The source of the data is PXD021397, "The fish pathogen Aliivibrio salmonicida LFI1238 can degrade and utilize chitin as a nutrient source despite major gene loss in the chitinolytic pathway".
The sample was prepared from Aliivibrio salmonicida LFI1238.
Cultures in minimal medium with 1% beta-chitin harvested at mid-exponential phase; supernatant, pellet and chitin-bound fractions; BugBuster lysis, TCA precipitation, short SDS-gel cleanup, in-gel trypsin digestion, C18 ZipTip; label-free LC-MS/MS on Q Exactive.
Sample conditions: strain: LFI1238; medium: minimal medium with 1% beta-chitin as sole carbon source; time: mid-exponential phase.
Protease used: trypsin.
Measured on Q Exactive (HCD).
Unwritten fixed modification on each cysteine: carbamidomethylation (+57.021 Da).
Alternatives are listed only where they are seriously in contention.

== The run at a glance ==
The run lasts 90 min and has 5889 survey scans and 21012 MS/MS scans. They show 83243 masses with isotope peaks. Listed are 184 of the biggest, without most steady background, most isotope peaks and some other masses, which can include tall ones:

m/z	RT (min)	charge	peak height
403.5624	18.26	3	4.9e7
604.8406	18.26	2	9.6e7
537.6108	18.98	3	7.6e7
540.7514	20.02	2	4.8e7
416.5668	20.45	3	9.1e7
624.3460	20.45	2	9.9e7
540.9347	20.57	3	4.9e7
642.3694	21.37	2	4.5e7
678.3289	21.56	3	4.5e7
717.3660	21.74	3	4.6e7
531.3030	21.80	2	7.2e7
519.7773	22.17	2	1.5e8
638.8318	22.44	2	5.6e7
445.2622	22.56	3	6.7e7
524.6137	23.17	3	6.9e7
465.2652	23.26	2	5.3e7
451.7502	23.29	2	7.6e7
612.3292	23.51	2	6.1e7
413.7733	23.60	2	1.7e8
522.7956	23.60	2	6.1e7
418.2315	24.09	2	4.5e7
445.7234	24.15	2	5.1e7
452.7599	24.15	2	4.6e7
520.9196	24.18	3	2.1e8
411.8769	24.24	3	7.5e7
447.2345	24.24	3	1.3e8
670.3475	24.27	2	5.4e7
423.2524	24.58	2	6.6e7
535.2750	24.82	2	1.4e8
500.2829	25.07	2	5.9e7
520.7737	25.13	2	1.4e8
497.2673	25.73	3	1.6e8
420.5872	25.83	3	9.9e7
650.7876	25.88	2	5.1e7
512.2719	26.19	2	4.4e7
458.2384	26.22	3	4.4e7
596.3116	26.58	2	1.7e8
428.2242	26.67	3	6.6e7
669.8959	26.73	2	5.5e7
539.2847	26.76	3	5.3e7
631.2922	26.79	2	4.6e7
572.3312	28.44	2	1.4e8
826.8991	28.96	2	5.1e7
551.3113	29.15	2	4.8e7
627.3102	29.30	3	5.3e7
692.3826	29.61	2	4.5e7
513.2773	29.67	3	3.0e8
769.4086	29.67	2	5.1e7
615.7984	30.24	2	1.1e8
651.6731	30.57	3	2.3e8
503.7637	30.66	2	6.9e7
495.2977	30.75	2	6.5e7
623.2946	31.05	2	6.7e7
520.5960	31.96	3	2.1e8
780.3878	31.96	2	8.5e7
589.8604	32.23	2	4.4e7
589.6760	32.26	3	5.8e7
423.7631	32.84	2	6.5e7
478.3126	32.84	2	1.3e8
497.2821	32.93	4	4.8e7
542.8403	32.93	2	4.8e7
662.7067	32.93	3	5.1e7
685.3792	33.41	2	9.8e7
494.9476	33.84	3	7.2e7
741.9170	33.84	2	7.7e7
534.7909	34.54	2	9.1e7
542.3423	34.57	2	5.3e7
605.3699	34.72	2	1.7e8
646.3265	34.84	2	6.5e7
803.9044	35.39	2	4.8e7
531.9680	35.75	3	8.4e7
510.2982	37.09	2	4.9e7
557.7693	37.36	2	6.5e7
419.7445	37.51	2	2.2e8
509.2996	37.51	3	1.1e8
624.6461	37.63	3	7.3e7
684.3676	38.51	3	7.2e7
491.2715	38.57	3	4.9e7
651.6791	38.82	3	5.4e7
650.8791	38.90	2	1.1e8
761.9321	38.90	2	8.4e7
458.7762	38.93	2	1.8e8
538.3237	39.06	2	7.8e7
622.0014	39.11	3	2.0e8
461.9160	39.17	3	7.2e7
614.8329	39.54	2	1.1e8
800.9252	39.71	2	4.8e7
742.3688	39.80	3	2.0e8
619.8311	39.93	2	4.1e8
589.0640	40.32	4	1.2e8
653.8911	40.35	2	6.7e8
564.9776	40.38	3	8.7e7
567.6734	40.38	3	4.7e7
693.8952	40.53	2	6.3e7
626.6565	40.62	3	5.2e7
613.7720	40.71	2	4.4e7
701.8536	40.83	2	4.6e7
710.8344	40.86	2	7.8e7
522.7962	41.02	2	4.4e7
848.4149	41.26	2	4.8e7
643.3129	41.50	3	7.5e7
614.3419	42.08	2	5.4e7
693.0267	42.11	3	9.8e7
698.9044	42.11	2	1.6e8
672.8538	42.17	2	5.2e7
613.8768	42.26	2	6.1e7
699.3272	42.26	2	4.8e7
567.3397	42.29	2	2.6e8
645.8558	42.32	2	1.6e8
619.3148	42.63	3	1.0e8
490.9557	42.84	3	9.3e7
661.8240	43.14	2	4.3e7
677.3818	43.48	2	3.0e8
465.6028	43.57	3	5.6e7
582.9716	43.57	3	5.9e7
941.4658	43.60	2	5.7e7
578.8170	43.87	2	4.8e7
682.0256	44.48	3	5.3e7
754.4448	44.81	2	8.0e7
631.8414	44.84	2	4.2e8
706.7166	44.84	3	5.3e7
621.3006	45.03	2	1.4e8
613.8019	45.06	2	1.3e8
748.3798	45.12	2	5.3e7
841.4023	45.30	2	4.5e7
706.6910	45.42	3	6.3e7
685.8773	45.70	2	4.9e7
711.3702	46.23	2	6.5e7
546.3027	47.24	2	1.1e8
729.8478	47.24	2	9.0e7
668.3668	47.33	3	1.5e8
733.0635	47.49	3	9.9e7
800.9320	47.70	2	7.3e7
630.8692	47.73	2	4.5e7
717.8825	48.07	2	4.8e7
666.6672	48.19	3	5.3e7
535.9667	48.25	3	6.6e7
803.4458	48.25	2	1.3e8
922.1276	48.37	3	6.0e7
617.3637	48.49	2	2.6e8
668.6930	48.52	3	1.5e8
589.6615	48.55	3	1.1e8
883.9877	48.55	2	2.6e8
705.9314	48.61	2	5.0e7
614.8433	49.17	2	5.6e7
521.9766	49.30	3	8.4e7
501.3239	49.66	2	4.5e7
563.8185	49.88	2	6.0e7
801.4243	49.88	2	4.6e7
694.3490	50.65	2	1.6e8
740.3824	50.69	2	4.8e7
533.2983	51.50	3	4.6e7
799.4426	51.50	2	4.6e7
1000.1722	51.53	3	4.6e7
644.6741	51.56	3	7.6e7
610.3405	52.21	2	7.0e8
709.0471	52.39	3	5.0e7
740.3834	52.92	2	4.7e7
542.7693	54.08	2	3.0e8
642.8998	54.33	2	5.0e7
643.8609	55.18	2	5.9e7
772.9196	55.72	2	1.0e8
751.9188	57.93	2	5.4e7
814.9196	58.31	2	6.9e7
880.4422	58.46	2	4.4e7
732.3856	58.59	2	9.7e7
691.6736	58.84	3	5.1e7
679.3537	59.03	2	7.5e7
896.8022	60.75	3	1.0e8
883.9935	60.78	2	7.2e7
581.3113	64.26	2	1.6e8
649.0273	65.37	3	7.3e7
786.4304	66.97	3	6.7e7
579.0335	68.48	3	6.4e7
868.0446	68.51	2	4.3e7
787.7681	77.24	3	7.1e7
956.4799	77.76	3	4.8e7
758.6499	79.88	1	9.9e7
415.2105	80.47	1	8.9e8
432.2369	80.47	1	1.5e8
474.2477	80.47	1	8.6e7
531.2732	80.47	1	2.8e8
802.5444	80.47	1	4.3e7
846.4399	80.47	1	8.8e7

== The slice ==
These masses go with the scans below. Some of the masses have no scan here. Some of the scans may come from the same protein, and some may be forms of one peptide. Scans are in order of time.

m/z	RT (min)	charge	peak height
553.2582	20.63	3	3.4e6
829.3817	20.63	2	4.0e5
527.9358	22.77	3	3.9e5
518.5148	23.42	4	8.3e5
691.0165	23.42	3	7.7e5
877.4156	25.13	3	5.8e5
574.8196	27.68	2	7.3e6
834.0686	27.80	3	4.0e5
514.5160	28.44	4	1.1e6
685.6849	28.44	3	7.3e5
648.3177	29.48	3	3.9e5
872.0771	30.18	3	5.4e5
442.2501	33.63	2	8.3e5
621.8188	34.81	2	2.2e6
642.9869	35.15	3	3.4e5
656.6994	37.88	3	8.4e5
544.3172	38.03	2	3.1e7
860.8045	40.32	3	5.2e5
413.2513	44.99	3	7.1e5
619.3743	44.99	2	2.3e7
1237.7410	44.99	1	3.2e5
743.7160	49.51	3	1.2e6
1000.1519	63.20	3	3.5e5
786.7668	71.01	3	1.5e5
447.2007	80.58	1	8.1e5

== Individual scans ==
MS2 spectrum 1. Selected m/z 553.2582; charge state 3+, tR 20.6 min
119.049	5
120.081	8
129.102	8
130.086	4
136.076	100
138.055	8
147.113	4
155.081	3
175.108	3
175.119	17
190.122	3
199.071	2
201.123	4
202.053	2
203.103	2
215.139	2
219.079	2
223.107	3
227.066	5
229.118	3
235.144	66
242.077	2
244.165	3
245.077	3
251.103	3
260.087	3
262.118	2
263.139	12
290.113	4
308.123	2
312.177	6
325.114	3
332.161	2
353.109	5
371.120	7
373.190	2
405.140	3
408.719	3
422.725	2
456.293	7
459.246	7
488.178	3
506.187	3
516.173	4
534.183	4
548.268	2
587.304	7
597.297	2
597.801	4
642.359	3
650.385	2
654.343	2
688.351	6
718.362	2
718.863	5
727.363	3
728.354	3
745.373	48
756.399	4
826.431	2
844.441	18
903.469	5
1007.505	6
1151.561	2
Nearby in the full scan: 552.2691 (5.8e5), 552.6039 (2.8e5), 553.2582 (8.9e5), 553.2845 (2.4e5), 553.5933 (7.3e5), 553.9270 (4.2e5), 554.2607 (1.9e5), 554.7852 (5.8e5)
Best candidate: YVEDGSYVGTQFHR (confidence 99%)
Ions assigned: 175.119 [y1 +R]; 312.177 [y2 +H]; 459.246 [y3 +F]; 587.304 [y4 +Q]; 688.351 [y5 +T]; 745.373 [y6 +G]; 373.190 [y6^2]; 844.441 [y7 +V]; 422.725 [y7^2]; 1007.505 [y8 +Y]; 1151.561 [y10 +GS]; 263.139 [b2 +YV]; 727.363 [y6-H2O]; 728.354 [y6-NH3]; 826.431 [y7-H2O]; 235.144 [a2]; 201.123 [internal-VE-CO]; 223.107 [internal-SY-CO]; 227.066 [internal-ED-H2O]; 229.118 [internal-VE]; 242.077 [internal-DGS-H2O]; 245.077 [internal-ED]; 251.103 [internal-SY]; 260.087 [internal-DGS]; 290.113 [internal-GSY-H2O]; 308.123 [internal-GSY]; 120.081 [imm. F]; 136.076 [imm. Y]

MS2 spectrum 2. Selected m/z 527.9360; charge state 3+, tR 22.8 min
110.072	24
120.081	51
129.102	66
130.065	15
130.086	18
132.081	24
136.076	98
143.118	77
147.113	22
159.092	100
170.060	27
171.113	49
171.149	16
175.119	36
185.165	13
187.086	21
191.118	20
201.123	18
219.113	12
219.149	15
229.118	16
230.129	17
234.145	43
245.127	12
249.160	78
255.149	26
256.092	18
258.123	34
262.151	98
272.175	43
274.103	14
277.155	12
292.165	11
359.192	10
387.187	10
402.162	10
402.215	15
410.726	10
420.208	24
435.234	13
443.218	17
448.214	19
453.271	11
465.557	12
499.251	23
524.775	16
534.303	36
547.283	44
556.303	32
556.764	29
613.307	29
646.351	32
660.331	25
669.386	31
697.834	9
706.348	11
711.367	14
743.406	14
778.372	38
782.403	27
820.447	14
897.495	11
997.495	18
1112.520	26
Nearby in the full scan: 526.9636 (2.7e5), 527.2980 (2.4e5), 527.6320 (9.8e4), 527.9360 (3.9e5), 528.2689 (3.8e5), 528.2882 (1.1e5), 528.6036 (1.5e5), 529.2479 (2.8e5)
Best candidate: VAWLDSQAYKGESK (confidence 99%)
Ions assigned: 147.113 [y1 +K]; 234.145 [y2 +S]; 420.208 [y4 +GE]; 711.367 [y6 +YK]; 782.403 [y7 +A]; 997.495 [y9 +SQ]; 499.251 [y9^2]; 1112.520 [y10 +D]; 556.764 [y10^2]; 613.307 [y11^2 +L]; 706.348 [y12^2 +W]; 171.113 [b2 +VA]; 129.102 [y1-H2O]; 130.086 [y1-NH3]; 697.834 [y12-NH3^2]; 143.118 [a2]; 256.092 [internal-GES-H2O]; 274.103 [internal-GES]; 402.162 [internal-DSQA]; 136.076 [imm. Y]; 159.092 [imm. W]
Likely also present: KRPFYQIVVADSR/3 at m/z 526.96, with 175.119 [y1]; 262.151 [y2]; 448.214 [y4]; 547.283 [y5]; 646.351 [y6]; 820.447 [b6]

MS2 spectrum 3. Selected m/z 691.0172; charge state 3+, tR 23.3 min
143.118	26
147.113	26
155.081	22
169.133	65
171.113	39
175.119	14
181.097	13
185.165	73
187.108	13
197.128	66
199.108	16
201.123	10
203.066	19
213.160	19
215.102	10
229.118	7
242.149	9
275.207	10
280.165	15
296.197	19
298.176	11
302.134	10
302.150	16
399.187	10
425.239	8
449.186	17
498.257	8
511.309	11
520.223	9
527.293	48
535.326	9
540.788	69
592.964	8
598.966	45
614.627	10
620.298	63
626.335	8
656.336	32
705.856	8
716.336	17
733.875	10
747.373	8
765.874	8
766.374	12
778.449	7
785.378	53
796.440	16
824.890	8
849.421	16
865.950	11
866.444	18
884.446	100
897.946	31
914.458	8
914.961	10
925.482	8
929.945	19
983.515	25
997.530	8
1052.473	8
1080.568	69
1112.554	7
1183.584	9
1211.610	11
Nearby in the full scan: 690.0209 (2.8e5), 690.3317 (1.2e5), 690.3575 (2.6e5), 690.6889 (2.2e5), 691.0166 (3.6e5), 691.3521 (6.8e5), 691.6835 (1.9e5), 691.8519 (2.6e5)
Best candidate: VIPGFM(+15.99)AQGGGFDKDM(+15.99)LKK (confidence 90%)
Ions assigned: 147.113 [y1 +K]; 275.207 [y2 +K]; 535.326 [y4 +M(+15.99)L]; 778.449 [y6 +KD]; 1211.610 [y11]; 705.856 [y13^2 +AQ]; 929.945 [y17^2]; 620.298 [y17^3]; 213.160 [b2 +VI]; 897.946 [y17-CH4SO^2]; 185.165 [a2]
Likely also present: GLAPTVVTM(+15.99)ADAEGLDAHKR/3 at m/z 690.02, with 171.113 [b2]; 175.119 [y1]; 242.149 [b3]; 511.309 [y4]; 626.335 [y5]; 796.440 [y7]; 925.482 [y8]

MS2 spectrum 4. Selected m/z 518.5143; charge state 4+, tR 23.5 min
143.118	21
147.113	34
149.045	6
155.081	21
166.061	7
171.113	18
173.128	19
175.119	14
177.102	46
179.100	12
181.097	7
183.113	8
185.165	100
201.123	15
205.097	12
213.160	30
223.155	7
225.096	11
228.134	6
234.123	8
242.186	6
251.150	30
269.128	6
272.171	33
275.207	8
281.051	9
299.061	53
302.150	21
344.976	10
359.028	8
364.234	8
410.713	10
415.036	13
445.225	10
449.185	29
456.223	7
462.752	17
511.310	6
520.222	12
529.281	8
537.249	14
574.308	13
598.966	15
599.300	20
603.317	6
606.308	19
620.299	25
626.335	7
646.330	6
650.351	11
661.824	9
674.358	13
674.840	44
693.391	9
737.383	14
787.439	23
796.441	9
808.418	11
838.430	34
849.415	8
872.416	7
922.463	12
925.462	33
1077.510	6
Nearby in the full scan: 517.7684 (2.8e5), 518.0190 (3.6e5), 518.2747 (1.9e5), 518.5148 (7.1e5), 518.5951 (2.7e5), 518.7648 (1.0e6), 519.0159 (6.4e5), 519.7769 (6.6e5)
Same neutral mass as scan 3, in a different charge state and at about the same time. Recurring here: scan 3's b2, y1, y2 and y17^3.
Best candidate: VIPGFM(+15.99)AQGGGFDKDM(+15.99)LKK (confidence 90%)
Ions assigned: 147.113 [y1 +K]; 275.207 [y2 +K]; 650.351 [y5 +DM(+15.99)L]; 606.308 [y11^2]; 620.299 [y17^3]; 213.160 [b2 +VI]; 574.308 [y11-CH4SO^2]; 661.824 [y12-NH3^2]; 872.416 [y16-H2O^2]; 185.165 [a2]; 302.150 [internal-PGF]; 449.185 [internal-PGFM(+15.99)]; 520.222 [internal-PGFM(+15.99)A]

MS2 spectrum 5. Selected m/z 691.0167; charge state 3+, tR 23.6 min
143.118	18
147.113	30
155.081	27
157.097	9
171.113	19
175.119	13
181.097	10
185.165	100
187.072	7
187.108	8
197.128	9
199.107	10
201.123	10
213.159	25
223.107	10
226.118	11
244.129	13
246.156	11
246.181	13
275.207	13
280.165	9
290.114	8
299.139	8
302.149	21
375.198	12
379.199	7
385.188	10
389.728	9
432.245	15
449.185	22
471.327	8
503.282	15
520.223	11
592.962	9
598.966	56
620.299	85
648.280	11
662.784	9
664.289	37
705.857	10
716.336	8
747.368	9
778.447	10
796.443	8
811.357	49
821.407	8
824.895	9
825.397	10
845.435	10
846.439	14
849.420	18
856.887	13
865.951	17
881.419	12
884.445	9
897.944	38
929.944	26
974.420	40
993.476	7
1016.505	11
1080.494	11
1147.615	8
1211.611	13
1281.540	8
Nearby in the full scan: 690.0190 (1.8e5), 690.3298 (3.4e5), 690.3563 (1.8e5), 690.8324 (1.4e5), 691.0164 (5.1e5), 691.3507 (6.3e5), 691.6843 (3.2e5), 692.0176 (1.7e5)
The same neutral mass as scan 4, in a different charge state and at about the same time. Recurring here: scan 4's b2, y1, y2 and y17^3.
Best candidate: VIPGFM(+15.99)AQGGGFDKDM(+15.99)LKK (confidence 90%)
Ions assigned: 147.113 [y1 +K]; 275.207 [y2 +K]; 778.447 [y6]; 389.728 [y6^2]; 1211.611 [y11]; 705.857 [y13^2 +AQ]; 881.419 [y16^2 +GFM(+15.99)]; 929.944 [y17^2 +P]; 620.299 [y17^3]; 213.159 [b2 +VI]; 471.327 [y4-CH4SO]; 1147.615 [y11-CH4SO]; 849.420 [y16-CH4SO^2]; 897.944 [y17-CH4SO^2]; 185.165 [a2]; 302.149 [internal-PGF]; 449.185 [internal-PGFM(+15.99)]; 520.223 [internal-PGFM(+15.99)A]; 648.280 [internal-PGFM(+15.99)AQ]

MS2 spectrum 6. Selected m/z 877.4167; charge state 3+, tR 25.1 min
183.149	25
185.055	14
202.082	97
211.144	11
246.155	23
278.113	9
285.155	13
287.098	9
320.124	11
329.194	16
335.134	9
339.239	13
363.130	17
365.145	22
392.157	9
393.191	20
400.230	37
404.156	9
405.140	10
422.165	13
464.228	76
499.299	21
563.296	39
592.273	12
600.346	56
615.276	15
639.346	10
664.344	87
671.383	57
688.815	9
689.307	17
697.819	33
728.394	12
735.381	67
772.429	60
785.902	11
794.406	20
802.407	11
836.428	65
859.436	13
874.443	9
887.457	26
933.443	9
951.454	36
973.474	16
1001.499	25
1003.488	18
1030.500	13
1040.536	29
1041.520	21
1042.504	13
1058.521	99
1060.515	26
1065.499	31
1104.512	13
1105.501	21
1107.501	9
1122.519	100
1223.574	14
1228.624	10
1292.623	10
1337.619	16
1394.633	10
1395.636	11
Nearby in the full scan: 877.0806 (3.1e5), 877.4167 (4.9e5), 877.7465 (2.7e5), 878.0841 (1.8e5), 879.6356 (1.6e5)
Best candidate: SNYGPIKNEGYNGLGNDTATVAM(+15.99)AR isolated at M+1 (confidence 99%)
Ions assigned: 246.155 [y2 +AR]; 393.191 [y3 +M(+15.99)]; 464.228 [y4 +A]; 563.296 [y5 +V]; 664.344 [y6 +T]; 735.381 [y7 +A]; 836.428 [y8 +T]; 951.454 [y9 +D]; 1065.499 [y10 +N]; 1122.519 [y11 +G]; 1292.623 [y13 +GL]; 202.082 [b2 +SN]; 365.145 [b3 +Y]; 422.165 [b4 +G]; 874.443 [b8]; 1003.488 [b9 +E]; 1223.574 [b11 +GY]; 1337.619 [b12 +N]; 1394.633 [b13 +G]; 697.819 [b13^2]; 329.194 [y3-CH4SO]; 400.230 [y4-CH4SO]; 499.299 [y5-CH4SO]; 600.346 [y6-CH4SO]; 671.383 [y7-CH4SO]; 772.429 [y8-CH4SO]; 887.457 [y9-CH4SO]; 933.443 [y9-H2O]; 1001.499 [y10-CH4SO]; 1058.521 [y11-CH4SO]; 1104.512 [y11-H2O]; 1105.501 [y11-NH3]; 1228.624 [y13-CH4SO]; 185.055 [b2-NH3]; 404.156 [b4-H2O]; 405.140 [b4-NH3]; 615.276 [b6-NH3]; 1042.504 [b10-H2O]; 688.815 [b13-H2O^2]; 689.307 [b13-NH3^2]; 183.149 [internal-PI-CO]; 211.144 [internal-PI]; 278.113 [internal-NY]; 285.155 [internal-NGL]; 287.098 [internal-GND]; 335.134 [internal-NYG]; 339.239 [internal-PIK]; 392.157 [internal-GYNG]; 639.346 [internal-PIKNEG]; 1395.636 [b13 isotope]

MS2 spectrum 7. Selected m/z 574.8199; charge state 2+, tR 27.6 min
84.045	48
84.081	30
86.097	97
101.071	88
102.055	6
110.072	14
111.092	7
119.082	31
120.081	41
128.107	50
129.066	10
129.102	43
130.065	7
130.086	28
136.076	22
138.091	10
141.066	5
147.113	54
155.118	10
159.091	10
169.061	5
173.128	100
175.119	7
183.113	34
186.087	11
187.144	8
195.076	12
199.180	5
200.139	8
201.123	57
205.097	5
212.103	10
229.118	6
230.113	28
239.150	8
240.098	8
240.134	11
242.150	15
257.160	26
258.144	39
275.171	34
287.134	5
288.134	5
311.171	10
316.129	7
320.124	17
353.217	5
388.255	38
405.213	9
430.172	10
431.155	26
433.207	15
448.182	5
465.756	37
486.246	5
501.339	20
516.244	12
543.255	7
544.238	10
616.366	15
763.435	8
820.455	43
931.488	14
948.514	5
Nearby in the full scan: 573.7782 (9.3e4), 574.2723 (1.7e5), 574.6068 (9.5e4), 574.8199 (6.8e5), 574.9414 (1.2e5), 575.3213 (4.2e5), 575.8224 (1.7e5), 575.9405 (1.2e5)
Best candidate: VTQGFDIIQK (confidence 99%)
Ions assigned: 147.113 [y1 +K]; 275.171 [y2 +Q]; 388.255 [y3 +I]; 501.339 [y4 +I]; 616.366 [y5 +D]; 763.435 [y6 +F]; 820.455 [y7 +G]; 948.514 [y8 +Q]; 201.123 [b2 +VT]; 129.102 [y1-H2O]; 130.086 [y1-NH3]; 257.160 [y2-H2O]; 258.144 [y2-NH3]; 931.488 [y8-NH3]; 465.756 [y8-H2O^2]; 183.113 [b2-H2O]; 311.171 [b3-H2O]; 516.244 [b5-NH3]; 173.128 [a2]; 186.087 [internal-QG]; 205.097 [internal-GF]; 212.103 [internal-TQ-H2O]; 229.118 [internal-DI]; 230.113 [internal-TQ]; 242.150 [internal-IQ]; 287.134 [internal-TQG]; 320.124 [internal-GFD]; 433.207 [internal-GFDI]; 448.182 [internal-QGFD]; 84.045 [imm. Q-NH3]; 84.081 [imm. K-NH3]; 86.097 [imm. L/I]; 101.071 [imm. Q]; 120.081 [imm. F]

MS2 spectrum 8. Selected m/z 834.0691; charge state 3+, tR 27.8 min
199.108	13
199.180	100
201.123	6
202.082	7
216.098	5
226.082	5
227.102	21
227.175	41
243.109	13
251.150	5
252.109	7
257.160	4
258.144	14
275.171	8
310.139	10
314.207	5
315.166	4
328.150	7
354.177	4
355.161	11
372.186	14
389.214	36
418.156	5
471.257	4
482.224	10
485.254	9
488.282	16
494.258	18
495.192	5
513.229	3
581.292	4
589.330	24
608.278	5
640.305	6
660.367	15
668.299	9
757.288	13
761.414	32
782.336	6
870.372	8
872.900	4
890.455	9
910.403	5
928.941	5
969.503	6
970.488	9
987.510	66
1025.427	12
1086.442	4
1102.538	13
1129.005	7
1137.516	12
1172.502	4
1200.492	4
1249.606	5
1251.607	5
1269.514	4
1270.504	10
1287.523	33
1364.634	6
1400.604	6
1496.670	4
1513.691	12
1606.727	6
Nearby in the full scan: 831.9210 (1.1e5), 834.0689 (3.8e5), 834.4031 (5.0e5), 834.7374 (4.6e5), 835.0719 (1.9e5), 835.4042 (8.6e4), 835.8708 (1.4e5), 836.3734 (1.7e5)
Best candidate: ILSNTDLHNQDFDPETATVNQK (confidence 99%)
Ions assigned: 275.171 [y2 +QK]; 389.214 [y3 +N]; 488.282 [y4 +V]; 589.330 [y5 +T]; 660.367 [y6 +A]; 761.414 [y7 +T]; 890.455 [y8 +E]; 987.510 [y9 +P]; 494.258 [y9^2]; 1102.538 [y10 +D]; 1249.606 [y11 +F]; 1364.634 [y12 +D]; 1606.727 [y14 +NQ]; 928.941 [y16^2 +LH]; 1137.516 [y20^2]; 227.175 [b2 +IL]; 314.207 [b3 +S]; 1513.691 [b13]; 257.160 [y2-H2O]; 258.144 [y2-NH3]; 372.186 [y3-NH3]; 471.257 [y4-NH3]; 969.503 [y9-H2O]; 970.488 [y9-NH3]; 485.254 [y9-H2O^2]; 1129.005 [y20-NH3^2]; 1496.670 [b13-NH3]; 199.180 [a2]; 199.108 [internal-PE-CO]; 201.123 [internal-LS]; 202.082 [internal-SN]; 216.098 [internal-NT]; 227.102 [internal-PE]; 243.109 [internal-NQ]; 251.150 [internal-LH]; 252.109 [internal-HN]; 310.139 [internal-PET-H2O]; 315.166 [internal-LSN]; 328.150 [internal-PET]; 418.156 [internal-SNTD]; 495.192 [internal-HNQD]

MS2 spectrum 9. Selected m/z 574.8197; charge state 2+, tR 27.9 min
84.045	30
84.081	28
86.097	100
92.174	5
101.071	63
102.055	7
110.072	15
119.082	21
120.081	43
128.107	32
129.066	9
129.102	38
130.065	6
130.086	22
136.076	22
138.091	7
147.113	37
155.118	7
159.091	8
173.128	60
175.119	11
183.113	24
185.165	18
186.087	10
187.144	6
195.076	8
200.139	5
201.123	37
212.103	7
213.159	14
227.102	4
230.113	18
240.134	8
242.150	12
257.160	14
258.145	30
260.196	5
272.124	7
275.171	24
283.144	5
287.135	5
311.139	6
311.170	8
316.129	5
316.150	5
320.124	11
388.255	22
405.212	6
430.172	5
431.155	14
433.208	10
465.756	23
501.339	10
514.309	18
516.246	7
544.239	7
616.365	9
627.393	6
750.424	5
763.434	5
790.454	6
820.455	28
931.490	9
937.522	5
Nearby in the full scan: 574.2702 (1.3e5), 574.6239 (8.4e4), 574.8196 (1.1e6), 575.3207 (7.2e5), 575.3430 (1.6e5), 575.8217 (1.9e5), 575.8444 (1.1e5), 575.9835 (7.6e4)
Same precursor as scan 7 and at about the same time. The peaks in common include that scan's b2, y1, y2, y3, y4, y5, y6 and y7.
Best candidate: VTQGFDIIQK (confidence 99%)
Ions assigned: 147.113 [y1 +K]; 275.171 [y2 +Q]; 388.255 [y3 +I]; 501.339 [y4 +I]; 616.365 [y5 +D]; 763.434 [y6 +F]; 820.455 [y7 +G]; 201.123 [b2 +VT]; 129.102 [y1-H2O]; 130.086 [y1-NH3]; 257.160 [y2-H2O]; 258.145 [y2-NH3]; 931.490 [y8-NH3]; 465.756 [y8-H2O^2]; 183.113 [b2-H2O]; 311.170 [b3-H2O]; 516.246 [b5-NH3]; 173.128 [a2]; 186.087 [internal-QG]; 212.103 [internal-TQ-H2O]; 230.113 [internal-TQ]; 242.150 [internal-IQ]; 287.135 [internal-TQG]; 320.124 [internal-GFD]; 433.208 [internal-GFDI]; 84.045 [imm. Q-NH3]; 84.081 [imm. K-NH3]; 86.097 [imm. L/I]; 101.071 [imm. Q]; 120.081 [imm. F]

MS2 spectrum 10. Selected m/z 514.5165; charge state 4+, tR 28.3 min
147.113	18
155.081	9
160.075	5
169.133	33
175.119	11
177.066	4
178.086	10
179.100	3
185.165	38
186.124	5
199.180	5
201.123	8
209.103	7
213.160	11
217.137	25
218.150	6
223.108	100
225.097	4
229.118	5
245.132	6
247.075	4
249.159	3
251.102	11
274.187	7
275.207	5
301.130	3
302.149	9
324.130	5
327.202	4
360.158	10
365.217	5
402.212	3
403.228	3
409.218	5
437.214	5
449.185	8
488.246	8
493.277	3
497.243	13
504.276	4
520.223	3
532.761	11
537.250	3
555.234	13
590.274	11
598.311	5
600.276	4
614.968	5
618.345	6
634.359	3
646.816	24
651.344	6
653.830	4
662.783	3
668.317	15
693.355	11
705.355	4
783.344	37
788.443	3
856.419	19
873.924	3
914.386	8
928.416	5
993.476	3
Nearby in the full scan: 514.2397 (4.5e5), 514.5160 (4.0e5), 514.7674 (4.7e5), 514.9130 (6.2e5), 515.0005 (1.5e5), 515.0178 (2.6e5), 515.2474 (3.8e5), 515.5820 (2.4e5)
Compared with scan 4, this peptide measures about 15.99 Da lighter. Shared peaks include scan 4's b2, y1 and y2. Moved by the same mass, divided by the ion's charge: scan 4's y5 to 634.359, y11^2 to 598.311, y17^3 to 614.968.
Best candidate: VIPGFM(+15.99)AQGGGFDKDMLKK (confidence 90%)
Ions assigned: 147.113 [y1 +K]; 275.207 [y2 +K]; 634.359 [y5 +DML]; 598.311 [y11^2]; 437.214 [y16^4]; 614.968 [y17^3 +P]; 213.160 [b2 +VI]; 653.830 [y12-NH3^2]; 185.165 [a2]

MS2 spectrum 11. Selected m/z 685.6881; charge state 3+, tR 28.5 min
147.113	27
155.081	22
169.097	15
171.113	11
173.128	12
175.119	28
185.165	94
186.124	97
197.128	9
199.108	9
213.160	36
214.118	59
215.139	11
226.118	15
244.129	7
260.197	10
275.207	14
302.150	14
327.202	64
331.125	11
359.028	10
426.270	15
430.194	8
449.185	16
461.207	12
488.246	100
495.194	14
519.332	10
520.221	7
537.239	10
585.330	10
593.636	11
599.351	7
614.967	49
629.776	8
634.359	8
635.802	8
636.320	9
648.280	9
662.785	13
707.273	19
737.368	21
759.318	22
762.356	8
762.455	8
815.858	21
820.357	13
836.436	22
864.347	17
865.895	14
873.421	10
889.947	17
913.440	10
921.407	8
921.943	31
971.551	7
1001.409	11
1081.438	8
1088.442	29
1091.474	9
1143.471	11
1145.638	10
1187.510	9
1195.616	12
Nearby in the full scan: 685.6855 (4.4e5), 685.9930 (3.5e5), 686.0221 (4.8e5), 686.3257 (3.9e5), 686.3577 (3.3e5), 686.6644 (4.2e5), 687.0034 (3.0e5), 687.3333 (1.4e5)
The same neutral mass as scan 10, in a different charge state and at about the same time. Shared peaks include scan 10's b2, y1, y2, y5 and y17^3.
Best candidate: VIPGFM(+15.99)AQGGGFDKDMLKK (confidence 90%)
Ions assigned: 147.113 [y1 +K]; 275.207 [y2 +K]; 519.332 [y4 +ML]; 634.359 [y5 +D]; 762.455 [y6 +K]; 1195.616 [y11]; 873.421 [y16^2]; 921.943 [y17^2 +P]; 614.967 [y17^3]; 213.160 [b2 +VI]; 889.947 [y17-CH4SO^2]; 913.440 [y17-NH3^2]; 185.165 [a2]; 302.150 [internal-PGF]; 449.185 [internal-PGFM(+15.99)]; 520.221 [internal-PGFM(+15.99)A]; 648.280 [internal-PGFM(+15.99)AQ]
Likely also present: NVLVIGSDAVSHTCDPTDR/3 at m/z 686.00, with 175.119 [y1]; 214.118 [b2]; 327.202 [b3]; 426.270 [b4]; 488.246 [y4]; 864.347 [y7]; 1001.409 [y8]; 1088.442 [y9]; 1187.510 [y10]

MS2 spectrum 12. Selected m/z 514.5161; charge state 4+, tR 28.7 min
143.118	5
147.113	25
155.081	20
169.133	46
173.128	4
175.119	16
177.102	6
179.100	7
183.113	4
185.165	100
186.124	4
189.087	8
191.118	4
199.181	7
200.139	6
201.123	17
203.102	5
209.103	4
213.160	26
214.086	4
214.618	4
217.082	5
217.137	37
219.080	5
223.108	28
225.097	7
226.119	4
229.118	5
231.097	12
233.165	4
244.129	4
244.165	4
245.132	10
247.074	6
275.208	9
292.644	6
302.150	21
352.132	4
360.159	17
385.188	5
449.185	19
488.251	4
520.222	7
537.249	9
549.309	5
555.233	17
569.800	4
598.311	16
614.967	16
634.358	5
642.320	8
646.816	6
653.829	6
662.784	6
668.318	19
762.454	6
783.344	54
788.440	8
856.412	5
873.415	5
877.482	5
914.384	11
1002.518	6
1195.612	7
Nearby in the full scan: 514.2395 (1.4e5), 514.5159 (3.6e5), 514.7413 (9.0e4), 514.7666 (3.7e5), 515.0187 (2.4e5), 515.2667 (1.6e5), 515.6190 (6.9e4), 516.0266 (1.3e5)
The same precursor as scan 10 and at about the same time. The peaks in common include scan 10's b2, y1, y2, y5, y11^2 and y17^3.
Best candidate: VIPGFM(+15.99)AQGGGFDKDMLKK (confidence 99%)
Ions assigned: 147.113 [y1 +K]; 275.208 [y2 +K]; 634.358 [y5 +DML]; 762.454 [y6 +K]; 877.482 [y7 +D]; 569.800 [y10^2 +GGF]; 1195.612 [y11 +G]; 598.311 [y11^2]; 873.415 [y16^2]; 614.967 [y17^3 +P]; 213.160 [b2 +VI]; 653.829 [y12-NH3^2]; 185.165 [a2]; 302.150 [internal-PGF]; 352.132 [internal-GFM(+15.99)]; 360.159 [internal-DML]; 449.185 [internal-PGFM(+15.99)]; 488.251 [internal-KDML]; 520.222 [internal-PGFM(+15.99)A]

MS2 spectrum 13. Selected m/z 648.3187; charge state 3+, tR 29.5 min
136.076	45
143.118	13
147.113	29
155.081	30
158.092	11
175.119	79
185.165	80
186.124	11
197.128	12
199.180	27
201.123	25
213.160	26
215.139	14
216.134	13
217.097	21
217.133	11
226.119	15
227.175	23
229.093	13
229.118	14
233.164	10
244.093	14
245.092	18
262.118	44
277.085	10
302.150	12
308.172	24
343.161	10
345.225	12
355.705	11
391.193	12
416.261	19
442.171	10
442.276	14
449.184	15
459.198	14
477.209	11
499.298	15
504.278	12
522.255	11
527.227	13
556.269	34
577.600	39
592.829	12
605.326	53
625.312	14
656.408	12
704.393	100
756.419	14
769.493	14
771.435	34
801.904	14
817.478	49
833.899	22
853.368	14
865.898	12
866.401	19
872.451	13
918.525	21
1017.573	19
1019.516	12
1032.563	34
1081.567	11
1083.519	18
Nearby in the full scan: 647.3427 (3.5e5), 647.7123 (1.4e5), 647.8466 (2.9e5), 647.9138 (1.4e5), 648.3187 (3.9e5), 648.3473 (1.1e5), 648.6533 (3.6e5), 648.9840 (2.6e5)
Against scan 12, the neutral mass is about 112.10 Da lighter. Shared peaks include that scan's b2 and y1. Shifted by that mass, divided by the ion's charge: scan 12's y5 to 522.255 (y4 here), y11 to 1083.519 (y10 here), y17^3 to 577.600 (y16^3 here).
Best candidate: VIPGFM(+15.99)AQGGGFDKDM(+15.99)LK (confidence 60%); else something else (confidence 40%)
Ions assigned: 147.113 [y1 +K]; 522.255 [y4 +DM(+15.99)L]; 1083.519 [y10]; 865.898 [y16^2]; 577.600 [y16^3]; 213.160 [b2 +VI]; 1019.516 [y10-CH4SO]; 833.899 [y16-CH4SO^2]; 185.165 [a2]; 866.401 [y16^2 isotope]

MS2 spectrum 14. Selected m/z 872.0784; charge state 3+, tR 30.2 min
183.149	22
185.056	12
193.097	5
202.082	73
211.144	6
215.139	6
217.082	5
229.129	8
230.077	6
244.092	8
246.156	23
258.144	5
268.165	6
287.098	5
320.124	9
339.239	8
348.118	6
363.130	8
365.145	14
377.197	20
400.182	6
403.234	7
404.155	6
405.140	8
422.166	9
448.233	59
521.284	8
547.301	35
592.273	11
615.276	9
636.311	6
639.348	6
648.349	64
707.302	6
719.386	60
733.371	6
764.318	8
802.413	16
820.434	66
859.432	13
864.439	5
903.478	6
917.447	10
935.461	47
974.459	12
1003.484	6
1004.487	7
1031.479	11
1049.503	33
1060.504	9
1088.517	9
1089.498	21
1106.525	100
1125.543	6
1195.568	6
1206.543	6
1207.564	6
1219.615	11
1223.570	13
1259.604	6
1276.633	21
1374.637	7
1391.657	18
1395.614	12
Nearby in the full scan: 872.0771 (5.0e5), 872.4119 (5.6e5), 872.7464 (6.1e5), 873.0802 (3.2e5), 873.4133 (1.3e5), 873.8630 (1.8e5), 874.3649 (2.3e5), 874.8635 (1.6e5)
Best candidate: SNYGPIKNEGYN(+0.98)GLGNDTATVAMAR (confidence 99%)
Ions assigned: 246.156 [y2 +AR]; 377.197 [y3 +M]; 448.233 [y4 +A]; 547.301 [y5 +V]; 648.349 [y6 +T]; 719.386 [y7 +A]; 820.434 [y8 +T]; 935.461 [y9 +D]; 1049.503 [y10 +N]; 1106.525 [y11 +G]; 1219.615 [y12 +L]; 1276.633 [y13 +G]; 1391.657 [y14 +N(+0.98)]; 1125.543 [y22^2]; 202.082 [b2 +SN]; 365.145 [b3 +Y]; 422.166 [b4 +G]; 1003.484 [b9]; 1060.504 [b10 +G]; 1223.570 [b11 +Y]; 1395.614 [b13 +N(+0.98)G]; 229.129 [y2-NH3]; 917.447 [y9-H2O]; 1088.517 [y11-H2O]; 1089.498 [y11-NH3]; 1259.604 [y13-NH3]; 1374.637 [y14-NH3]; 185.056 [b2-NH3]; 348.118 [b3-NH3]; 404.155 [b4-H2O]; 405.140 [b4-NH3]; 615.276 [b6-NH3]; 1206.543 [b11-NH3]; 1195.568 [a11]; 183.149 [internal-PI-CO]; 211.144 [internal-PI]; 217.082 [internal-DT]; 230.077 [internal-ND]; 244.092 [internal-NE]; 268.165 [internal-GPI]; 287.098 [internal-GND]; 339.239 [internal-PIK]; 400.182 [internal-LGND]; 639.348 [internal-PIKNEG]; 1004.487 [b9 isotope]

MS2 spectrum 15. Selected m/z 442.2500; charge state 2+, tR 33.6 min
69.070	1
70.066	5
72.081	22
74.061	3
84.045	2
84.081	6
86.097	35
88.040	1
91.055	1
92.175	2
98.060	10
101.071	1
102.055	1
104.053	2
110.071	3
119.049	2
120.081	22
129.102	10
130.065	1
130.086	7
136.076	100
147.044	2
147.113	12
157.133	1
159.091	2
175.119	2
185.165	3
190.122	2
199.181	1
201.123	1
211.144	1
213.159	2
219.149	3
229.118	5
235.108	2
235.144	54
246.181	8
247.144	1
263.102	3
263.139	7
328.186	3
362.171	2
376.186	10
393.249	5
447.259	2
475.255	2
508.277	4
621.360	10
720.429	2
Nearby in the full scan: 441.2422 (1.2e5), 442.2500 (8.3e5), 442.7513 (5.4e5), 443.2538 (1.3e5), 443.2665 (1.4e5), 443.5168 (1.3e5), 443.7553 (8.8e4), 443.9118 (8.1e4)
Best candidate: YVIDFVK (confidence 99%)
Ions assigned: 147.113 [y1 +K]; 246.181 [y2 +V]; 393.249 [y3 +F]; 508.277 [y4 +D]; 621.360 [y5 +I]; 720.429 [y6 +V]; 263.139 [b2 +YV]; 129.102 [y1-H2O]; 130.086 [y1-NH3]; 235.144 [a2]; 185.165 [internal-VI-CO]; 201.123 [internal-ID-CO]; 213.159 [internal-VI]; 219.149 [internal-FV-CO]; 229.118 [internal-ID]; 235.108 [internal-DF-CO]; 247.144 [internal-FV]; 263.102 [internal-DF]; 328.186 [internal-VID]; 362.171 [internal-DFV]; 376.186 [internal-IDF]; 475.255 [internal-VIDF]; 72.081 [imm. V]; 84.081 [imm. K-NH3]; 86.097 [imm. L/I]; 88.040 [imm. D]; 120.081 [imm. F]; 136.076 [imm. Y]

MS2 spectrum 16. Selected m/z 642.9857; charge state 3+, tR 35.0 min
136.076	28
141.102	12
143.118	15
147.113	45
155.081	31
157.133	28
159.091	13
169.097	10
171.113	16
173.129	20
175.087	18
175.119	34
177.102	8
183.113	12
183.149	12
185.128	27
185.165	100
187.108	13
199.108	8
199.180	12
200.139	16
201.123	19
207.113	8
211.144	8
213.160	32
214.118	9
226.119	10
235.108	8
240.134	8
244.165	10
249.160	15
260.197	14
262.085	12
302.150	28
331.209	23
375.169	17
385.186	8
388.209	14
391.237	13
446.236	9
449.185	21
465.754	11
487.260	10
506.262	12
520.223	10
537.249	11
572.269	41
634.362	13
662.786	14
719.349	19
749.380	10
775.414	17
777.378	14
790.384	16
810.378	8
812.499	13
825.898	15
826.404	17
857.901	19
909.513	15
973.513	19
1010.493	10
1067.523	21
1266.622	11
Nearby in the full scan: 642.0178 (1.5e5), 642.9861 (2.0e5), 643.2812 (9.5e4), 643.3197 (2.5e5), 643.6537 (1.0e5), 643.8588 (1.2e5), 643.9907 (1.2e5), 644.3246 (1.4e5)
Compared with scan 12, the neutral mass is about 128.10 Da lighter. The peaks in common include that scan's b2 and y1. Shifted by that mass, divided by the ion's charge: that scan's y5 to 506.262 (y4 here), y6 to 634.362 (y5 here), y7 to 749.380 (y6 here), y11 to 1067.523 (y10 here), y17^3 to 572.269 (y16^3 here).
Best candidate: VIPGFM(+15.99)AQGGGFDKDMLK (confidence 99%)
Ions assigned: 147.113 [y1 +K]; 260.197 [y2 +L]; 391.237 [y3 +M]; 506.262 [y4 +D]; 634.362 [y5 +K]; 749.380 [y6 +D]; 1010.493 [y9 +GGF]; 1067.523 [y10 +G]; 1266.622 [y12 +AQ]; 857.901 [y16^2]; 572.269 [y16^3]; 213.160 [b2 +VI]; 825.898 [y16-CH4SO^2]; 185.165 [a2]; 302.150 [internal-PGF]; 375.169 [internal-KDM]; 449.185 [internal-PGFM(+15.99)]; 520.223 [internal-PGFM(+15.99)A]; 826.404 [y16-CH4SO^2 isotope]

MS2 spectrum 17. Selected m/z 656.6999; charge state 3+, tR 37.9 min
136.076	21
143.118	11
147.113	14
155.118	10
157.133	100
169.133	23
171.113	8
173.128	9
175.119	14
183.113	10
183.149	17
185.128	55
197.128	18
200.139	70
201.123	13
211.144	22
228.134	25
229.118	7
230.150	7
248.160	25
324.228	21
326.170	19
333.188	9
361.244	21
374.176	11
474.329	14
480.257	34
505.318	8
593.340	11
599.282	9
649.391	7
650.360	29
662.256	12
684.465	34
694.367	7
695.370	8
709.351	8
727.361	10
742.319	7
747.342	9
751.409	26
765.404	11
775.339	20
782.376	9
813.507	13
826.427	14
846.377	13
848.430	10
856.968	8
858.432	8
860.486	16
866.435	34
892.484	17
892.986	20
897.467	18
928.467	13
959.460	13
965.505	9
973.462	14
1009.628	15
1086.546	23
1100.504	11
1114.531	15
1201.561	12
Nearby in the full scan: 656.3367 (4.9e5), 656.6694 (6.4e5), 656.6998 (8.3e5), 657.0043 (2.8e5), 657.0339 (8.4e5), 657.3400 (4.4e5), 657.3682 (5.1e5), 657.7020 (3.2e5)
Best candidate: ALAN(+0.98)GM(+15.99)RDIPVEPIIITK (confidence 95%)
Ions assigned: 147.113 [y1 +K]; 248.160 [y2 +T]; 361.244 [y3 +I]; 474.329 [y4 +I]; 684.465 [y6 +PI]; 813.507 [y7 +E]; 1009.628 [y9 +PV]; 505.318 [y9^2]; 856.968 [y15^2]; 892.484 [y16^2 +A]; 185.128 [b2 +AL]; 846.377 [b8]; 959.460 [b9 +I]; 230.150 [y2-H2O]; 860.486 [y16-CH4SO^2]; 782.376 [b8-CH4SO]; 157.133 [a2]; 324.228 [internal-PII]; 326.170 [internal-DIP]; 649.391 [internal-PVEPII]; 892.986 [y16^2 isotope]

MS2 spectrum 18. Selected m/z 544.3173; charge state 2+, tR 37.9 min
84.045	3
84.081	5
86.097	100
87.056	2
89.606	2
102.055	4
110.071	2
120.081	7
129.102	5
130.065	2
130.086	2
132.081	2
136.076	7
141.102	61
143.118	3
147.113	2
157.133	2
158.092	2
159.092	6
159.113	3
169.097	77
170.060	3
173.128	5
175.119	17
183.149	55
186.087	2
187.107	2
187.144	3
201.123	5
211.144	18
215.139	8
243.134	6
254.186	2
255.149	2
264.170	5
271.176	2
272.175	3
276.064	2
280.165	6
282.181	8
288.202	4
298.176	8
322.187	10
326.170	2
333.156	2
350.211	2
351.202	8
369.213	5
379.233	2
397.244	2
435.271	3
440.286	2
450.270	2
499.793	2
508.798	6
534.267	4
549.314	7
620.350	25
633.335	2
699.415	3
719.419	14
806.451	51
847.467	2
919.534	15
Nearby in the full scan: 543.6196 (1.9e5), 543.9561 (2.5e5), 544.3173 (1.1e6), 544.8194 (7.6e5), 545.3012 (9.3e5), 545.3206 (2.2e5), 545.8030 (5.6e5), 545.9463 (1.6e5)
Best candidate: APISVANFIR (confidence 99%)
Ions assigned: 175.119 [y1 +R]; 288.202 [y2 +I]; 435.271 [y3 +F]; 549.314 [y4 +N]; 620.350 [y5 +A]; 719.419 [y6 +V]; 806.451 [y7 +S]; 919.534 [y8 +I]; 508.798 [y9^2 +P]; 169.097 [b2 +AP]; 282.181 [b3 +I]; 369.213 [b4 +S]; 158.092 [y1-NH3]; 271.176 [y2-NH3]; 499.793 [y9-H2O^2]; 264.170 [b3-H2O]; 351.202 [b4-H2O]; 450.270 [b5-H2O]; 141.102 [a2]; 254.186 [a3]; 159.113 [internal-SV-CO]; 173.128 [internal-IS-CO]; 183.149 [internal-PI-CO]; 186.087 [internal-AN]; 187.107 [internal-SV]; 201.123 [internal-IS]; 211.144 [internal-PI]; 280.165 [internal-PIS-H2O]; 298.176 [internal-PIS]; 333.156 [internal-ANF]; 397.244 [internal-PISV]; 86.097 [imm. L/I]; 87.056 [imm. N]; 120.081 [imm. F]

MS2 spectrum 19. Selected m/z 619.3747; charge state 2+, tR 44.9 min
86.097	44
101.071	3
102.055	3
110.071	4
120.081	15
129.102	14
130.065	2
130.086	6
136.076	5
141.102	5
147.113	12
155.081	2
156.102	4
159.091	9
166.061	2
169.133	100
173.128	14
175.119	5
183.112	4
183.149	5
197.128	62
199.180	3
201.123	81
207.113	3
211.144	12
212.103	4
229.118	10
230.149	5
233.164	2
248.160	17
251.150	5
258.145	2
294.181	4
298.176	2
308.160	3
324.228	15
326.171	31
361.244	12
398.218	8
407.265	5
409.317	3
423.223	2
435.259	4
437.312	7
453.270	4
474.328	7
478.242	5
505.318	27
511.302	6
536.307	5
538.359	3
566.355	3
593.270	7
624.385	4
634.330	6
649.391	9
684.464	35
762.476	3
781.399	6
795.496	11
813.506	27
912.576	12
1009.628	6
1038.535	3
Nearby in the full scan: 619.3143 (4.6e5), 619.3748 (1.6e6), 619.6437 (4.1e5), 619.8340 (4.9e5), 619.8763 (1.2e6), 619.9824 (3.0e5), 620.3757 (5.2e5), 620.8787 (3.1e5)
Relative to scan 17, this peptide measures about 730.34 Da lighter. The peaks in common include that scan's y1, y2, y3, y4, y6, y7, y9 and y9^2. Shifted by that mass: that scan's b9 to 229.118 (b2 here).
Best candidate: DIPVEPIIITK (confidence 99%)
Ions assigned: 147.113 [y1 +K]; 248.160 [y2 +T]; 361.244 [y3 +I]; 474.328 [y4 +I]; 684.464 [y6 +PI]; 813.506 [y7 +E]; 912.576 [y8 +V]; 1009.628 [y9 +P]; 505.318 [y9^2]; 229.118 [b2 +DI]; 326.171 [b3 +P]; 129.102 [y1-H2O]; 130.086 [y1-NH3]; 230.149 [y2-H2O]; 795.496 [y7-H2O]; 308.160 [b3-H2O]; 201.123 [a2]; 298.176 [a3]; 169.133 [internal-PV-CO]; 183.149 [internal-IP-CO]; 197.128 [internal-PV]; 211.144 [internal-IP]; 324.228 [internal-PII]; 423.223 [internal-PVEP]; 437.312 [internal-PIII]; 453.270 [internal-EPII]; 536.307 [internal-PVEPI]; 538.359 [internal-PIIIT]; 649.391 [internal-PVEPII]; 86.097 [imm. L/I]; 102.055 [imm. E]

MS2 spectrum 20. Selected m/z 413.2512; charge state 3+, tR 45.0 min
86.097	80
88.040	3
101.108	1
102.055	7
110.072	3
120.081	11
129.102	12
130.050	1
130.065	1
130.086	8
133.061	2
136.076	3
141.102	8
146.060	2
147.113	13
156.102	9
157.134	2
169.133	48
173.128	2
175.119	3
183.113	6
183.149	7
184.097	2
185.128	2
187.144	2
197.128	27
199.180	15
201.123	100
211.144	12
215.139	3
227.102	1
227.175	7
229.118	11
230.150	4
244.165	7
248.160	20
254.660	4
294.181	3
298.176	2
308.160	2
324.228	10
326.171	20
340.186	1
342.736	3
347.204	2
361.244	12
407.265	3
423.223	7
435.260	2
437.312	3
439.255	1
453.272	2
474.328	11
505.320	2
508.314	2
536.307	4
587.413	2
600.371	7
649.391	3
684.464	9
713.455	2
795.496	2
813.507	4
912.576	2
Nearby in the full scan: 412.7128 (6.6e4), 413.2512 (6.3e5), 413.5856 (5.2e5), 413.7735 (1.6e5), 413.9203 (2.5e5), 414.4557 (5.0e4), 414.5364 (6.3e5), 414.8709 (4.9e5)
Same neutral mass as scan 19, at another charge and at about the same time. Recurring here: that scan's y1, y2, y3, y4, y6, y7, y8 and y9^2.
Best candidate: DIPVEPIIITK (confidence 99%)
Ions assigned: 147.113 [y1 +K]; 248.160 [y2 +T]; 361.244 [y3 +I]; 474.328 [y4 +I]; 587.413 [y5 +I]; 684.464 [y6 +P]; 342.736 [y6^2]; 813.507 [y7 +E]; 912.576 [y8 +V]; 505.320 [y9^2 +P]; 229.118 [b2 +DI]; 326.171 [b3 +P]; 129.102 [y1-H2O]; 130.086 [y1-NH3]; 230.150 [y2-H2O]; 795.496 [y7-H2O]; 308.160 [b3-H2O]; 88.040 [a1]; 201.123 [a2]; 298.176 [a3]; 169.133 [internal-PV-CO]; 183.149 [internal-IP-CO]; 187.144 [internal-IT-CO]; 197.128 [internal-PV]; 199.180 [internal-II-CO]; 211.144 [internal-IP]; 215.139 [internal-IT]; 227.102 [internal-EP]; 227.175 [internal-II]; 324.228 [internal-PII]; 340.186 [internal-EPI]; 423.223 [internal-PVEP]; 437.312 [internal-PIII]; 439.255 [internal-IPVE]; 453.272 [internal-EPII]; 536.307 [internal-PVEPI]; 649.391 [internal-PVEPII]; 86.097 [imm. L/I]; 101.108 [imm. K]; 102.055 [imm. E]

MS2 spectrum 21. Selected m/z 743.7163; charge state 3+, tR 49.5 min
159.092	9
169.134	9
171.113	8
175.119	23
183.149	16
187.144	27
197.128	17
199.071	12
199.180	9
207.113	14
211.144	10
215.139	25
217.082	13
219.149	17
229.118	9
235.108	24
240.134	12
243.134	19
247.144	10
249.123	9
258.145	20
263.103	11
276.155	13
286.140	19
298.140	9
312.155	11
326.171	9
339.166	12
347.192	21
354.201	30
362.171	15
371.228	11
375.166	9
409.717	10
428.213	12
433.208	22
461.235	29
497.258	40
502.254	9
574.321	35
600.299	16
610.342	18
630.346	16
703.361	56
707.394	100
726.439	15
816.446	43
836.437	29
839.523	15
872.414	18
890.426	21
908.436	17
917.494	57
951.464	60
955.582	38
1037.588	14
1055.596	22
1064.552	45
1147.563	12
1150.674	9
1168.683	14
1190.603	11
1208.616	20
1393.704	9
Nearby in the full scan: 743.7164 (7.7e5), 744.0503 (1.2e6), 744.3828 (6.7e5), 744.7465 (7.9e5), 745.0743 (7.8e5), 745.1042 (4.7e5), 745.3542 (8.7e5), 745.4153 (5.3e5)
Best candidate: ESVKFDTTLGSFTIELNAEK (confidence 99%)
Ions assigned: 276.155 [y2 +EK]; 347.192 [y3 +A]; 461.235 [y4 +N]; 574.321 [y5 +L]; 703.361 [y6 +E]; 816.446 [y7 +I]; 917.494 [y8 +T]; 1208.616 [y11 +GSF]; 217.082 [b2 +ES]; 908.436 [b8]; 258.145 [y2-H2O]; 1190.603 [y11-H2O]; 199.071 [b2-H2O]; 298.140 [b3-H2O]; 890.426 [b8-H2O]; 502.254 [b9-H2O^2]; 1147.563 [b11-H2O]; 428.213 [internal-ELNA]

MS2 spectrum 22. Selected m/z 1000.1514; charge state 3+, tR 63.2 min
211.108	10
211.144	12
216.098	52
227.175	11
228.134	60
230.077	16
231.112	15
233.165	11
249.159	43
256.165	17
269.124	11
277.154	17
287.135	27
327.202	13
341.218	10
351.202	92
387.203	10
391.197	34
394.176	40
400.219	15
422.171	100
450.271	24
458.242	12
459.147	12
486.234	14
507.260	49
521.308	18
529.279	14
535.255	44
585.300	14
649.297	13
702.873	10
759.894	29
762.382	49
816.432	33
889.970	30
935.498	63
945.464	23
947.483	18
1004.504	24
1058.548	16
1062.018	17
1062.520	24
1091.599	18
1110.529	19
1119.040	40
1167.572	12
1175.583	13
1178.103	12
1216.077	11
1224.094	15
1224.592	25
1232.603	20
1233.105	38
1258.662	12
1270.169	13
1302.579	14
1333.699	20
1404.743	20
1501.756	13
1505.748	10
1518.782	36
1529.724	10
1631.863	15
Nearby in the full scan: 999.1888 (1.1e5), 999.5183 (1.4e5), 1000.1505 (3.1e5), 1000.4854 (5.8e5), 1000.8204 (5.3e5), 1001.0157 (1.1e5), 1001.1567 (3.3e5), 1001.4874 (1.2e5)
Best candidate: (-17.03)-QFYINLNDNDFLNANQRPPGYAVFGK (confidence 99%)
Ions assigned: 351.202 [y3 +FGK]; 450.271 [y4 +V]; 521.308 [y5 +A]; 935.498 [y9]; 1091.599 [y10 +R]; 1333.699 [y12 +NQ]; 1404.743 [y13 +A]; 702.873 [y13^2]; 1518.782 [y14 +N]; 759.894 [y14^2]; 1631.863 [y15 +L]; 816.432 [y15^2]; 889.970 [y16^2 +F]; 947.483 [y17^2 +D]; 1004.504 [y18^2 +N]; 1062.018 [y19^2 +D]; 1119.040 [y20^2 +N]; 1175.583 [y21^2 +L]; 1232.603 [y22^2 +N]; 422.171 [b3 +(-17.03)-QFY]; 535.255 [b4 +I]; 649.297 [b5 +N]; 762.382 [b6 +L]; 1501.756 [y14-NH3]; 1110.529 [y20-NH3^2]; 1224.094 [y22-NH3^2]; 231.112 [a2]; 394.176 [a3]; 507.260 [a4]; 228.134 [internal-IN]; 230.077 [internal-ND]; 249.159 [internal-YI-CO]; 277.154 [internal-YI]; 341.218 [internal-INL]; 391.197 [internal-YIN]; 459.147 [internal-NDND]; 486.234 [internal-PPGYA]; 585.300 [internal-PPGYAV]; 1062.520 [y19^2 isotope]; 1224.592 [y22-NH3^2 isotope]; 1233.105 [y22^2 isotope]

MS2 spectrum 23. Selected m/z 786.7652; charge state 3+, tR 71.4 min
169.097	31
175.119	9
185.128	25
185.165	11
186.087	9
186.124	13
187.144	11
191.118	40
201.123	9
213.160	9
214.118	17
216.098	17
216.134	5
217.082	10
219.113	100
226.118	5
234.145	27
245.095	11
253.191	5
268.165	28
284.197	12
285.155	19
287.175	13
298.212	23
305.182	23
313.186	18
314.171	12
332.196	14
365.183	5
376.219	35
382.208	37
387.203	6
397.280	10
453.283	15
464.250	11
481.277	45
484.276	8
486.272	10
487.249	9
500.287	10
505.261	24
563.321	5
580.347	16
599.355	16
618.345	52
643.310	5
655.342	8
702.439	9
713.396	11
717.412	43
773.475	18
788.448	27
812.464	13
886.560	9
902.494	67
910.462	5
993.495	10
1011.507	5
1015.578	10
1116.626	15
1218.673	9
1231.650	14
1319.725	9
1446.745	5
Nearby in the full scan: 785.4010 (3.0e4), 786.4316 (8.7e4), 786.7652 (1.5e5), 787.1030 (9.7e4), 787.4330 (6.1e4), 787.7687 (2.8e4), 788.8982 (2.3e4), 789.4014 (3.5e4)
Best candidate: unassigned

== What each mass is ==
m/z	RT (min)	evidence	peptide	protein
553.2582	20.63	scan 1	YVEDGSYVGTQFHR	rotA
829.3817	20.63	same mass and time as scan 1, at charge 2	YVEDGSYVGTQFHR	rotA
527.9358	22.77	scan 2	VAWLDSQAYKGESK	yfhQ
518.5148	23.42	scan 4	VIPGFM(+15.99)AQGGGFDKDM(+15.99)LKK	rotA
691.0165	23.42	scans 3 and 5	VIPGFM(+15.99)AQGGGFDKDM(+15.99)LKK	rotA
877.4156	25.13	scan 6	SNYGPIKNEGYNGLGNDTATVAM(+15.99)AR isolated at M+1	rotA
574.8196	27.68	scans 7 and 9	VTQGFDIIQK	rotA
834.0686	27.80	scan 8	ILSNTDLHNQDFDPETATVNQK	Phosphorylase (B6EIU6)
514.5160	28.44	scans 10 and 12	VIPGFM(+15.99)AQGGGFDKDMLKK	rotA
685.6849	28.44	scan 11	VIPGFM(+15.99)AQGGGFDKDMLKK	rotA
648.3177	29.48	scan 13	VIPGFM(+15.99)AQGGGFDKDM(+15.99)LK (uncertain)	rotA, if the peptide is right
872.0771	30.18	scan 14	SNYGPIKNEGYN(+0.98)GLGNDTATVAMAR	rotA
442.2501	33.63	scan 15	YVIDFVK	Phosphorylase (B6EIU6)
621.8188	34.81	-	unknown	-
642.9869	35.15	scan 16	VIPGFM(+15.99)AQGGGFDKDMLK	rotA
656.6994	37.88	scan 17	ALAN(+0.98)GM(+15.99)RDIPVEPIIITK	rotA
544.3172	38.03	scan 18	APISVANFIR	rotA
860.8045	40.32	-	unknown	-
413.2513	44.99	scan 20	DIPVEPIIITK	rotA
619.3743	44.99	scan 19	DIPVEPIIITK	rotA
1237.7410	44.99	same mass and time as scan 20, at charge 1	DIPVEPIIITK	rotA
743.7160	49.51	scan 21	ESVKFDTTLGSFTIELNAEK	rotA
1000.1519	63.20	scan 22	(-17.03)-QFYINLNDNDFLNANQRPPGYAVFGK	rotA
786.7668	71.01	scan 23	unknown	-
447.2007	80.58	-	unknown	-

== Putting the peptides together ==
- Scans 1, 3, 4, 5, 6, 7, 9, 10, 11, 12, 14, 16, 17, 18, 19, 20, 21 and 22: 10 peptides of Peptidyl-prolyl cis-trans isomerase (rotA, B6EIB9). These scans cover residues 23-110, 120-155 and 163-180 of its 185 residues. Scan 13 may belong here too.
- Scans 8 and 15: 2 peptides of Phosphorylase (VSAL_I1055, B6EIU6). These scans cover residues 236-264 of its 271 residues.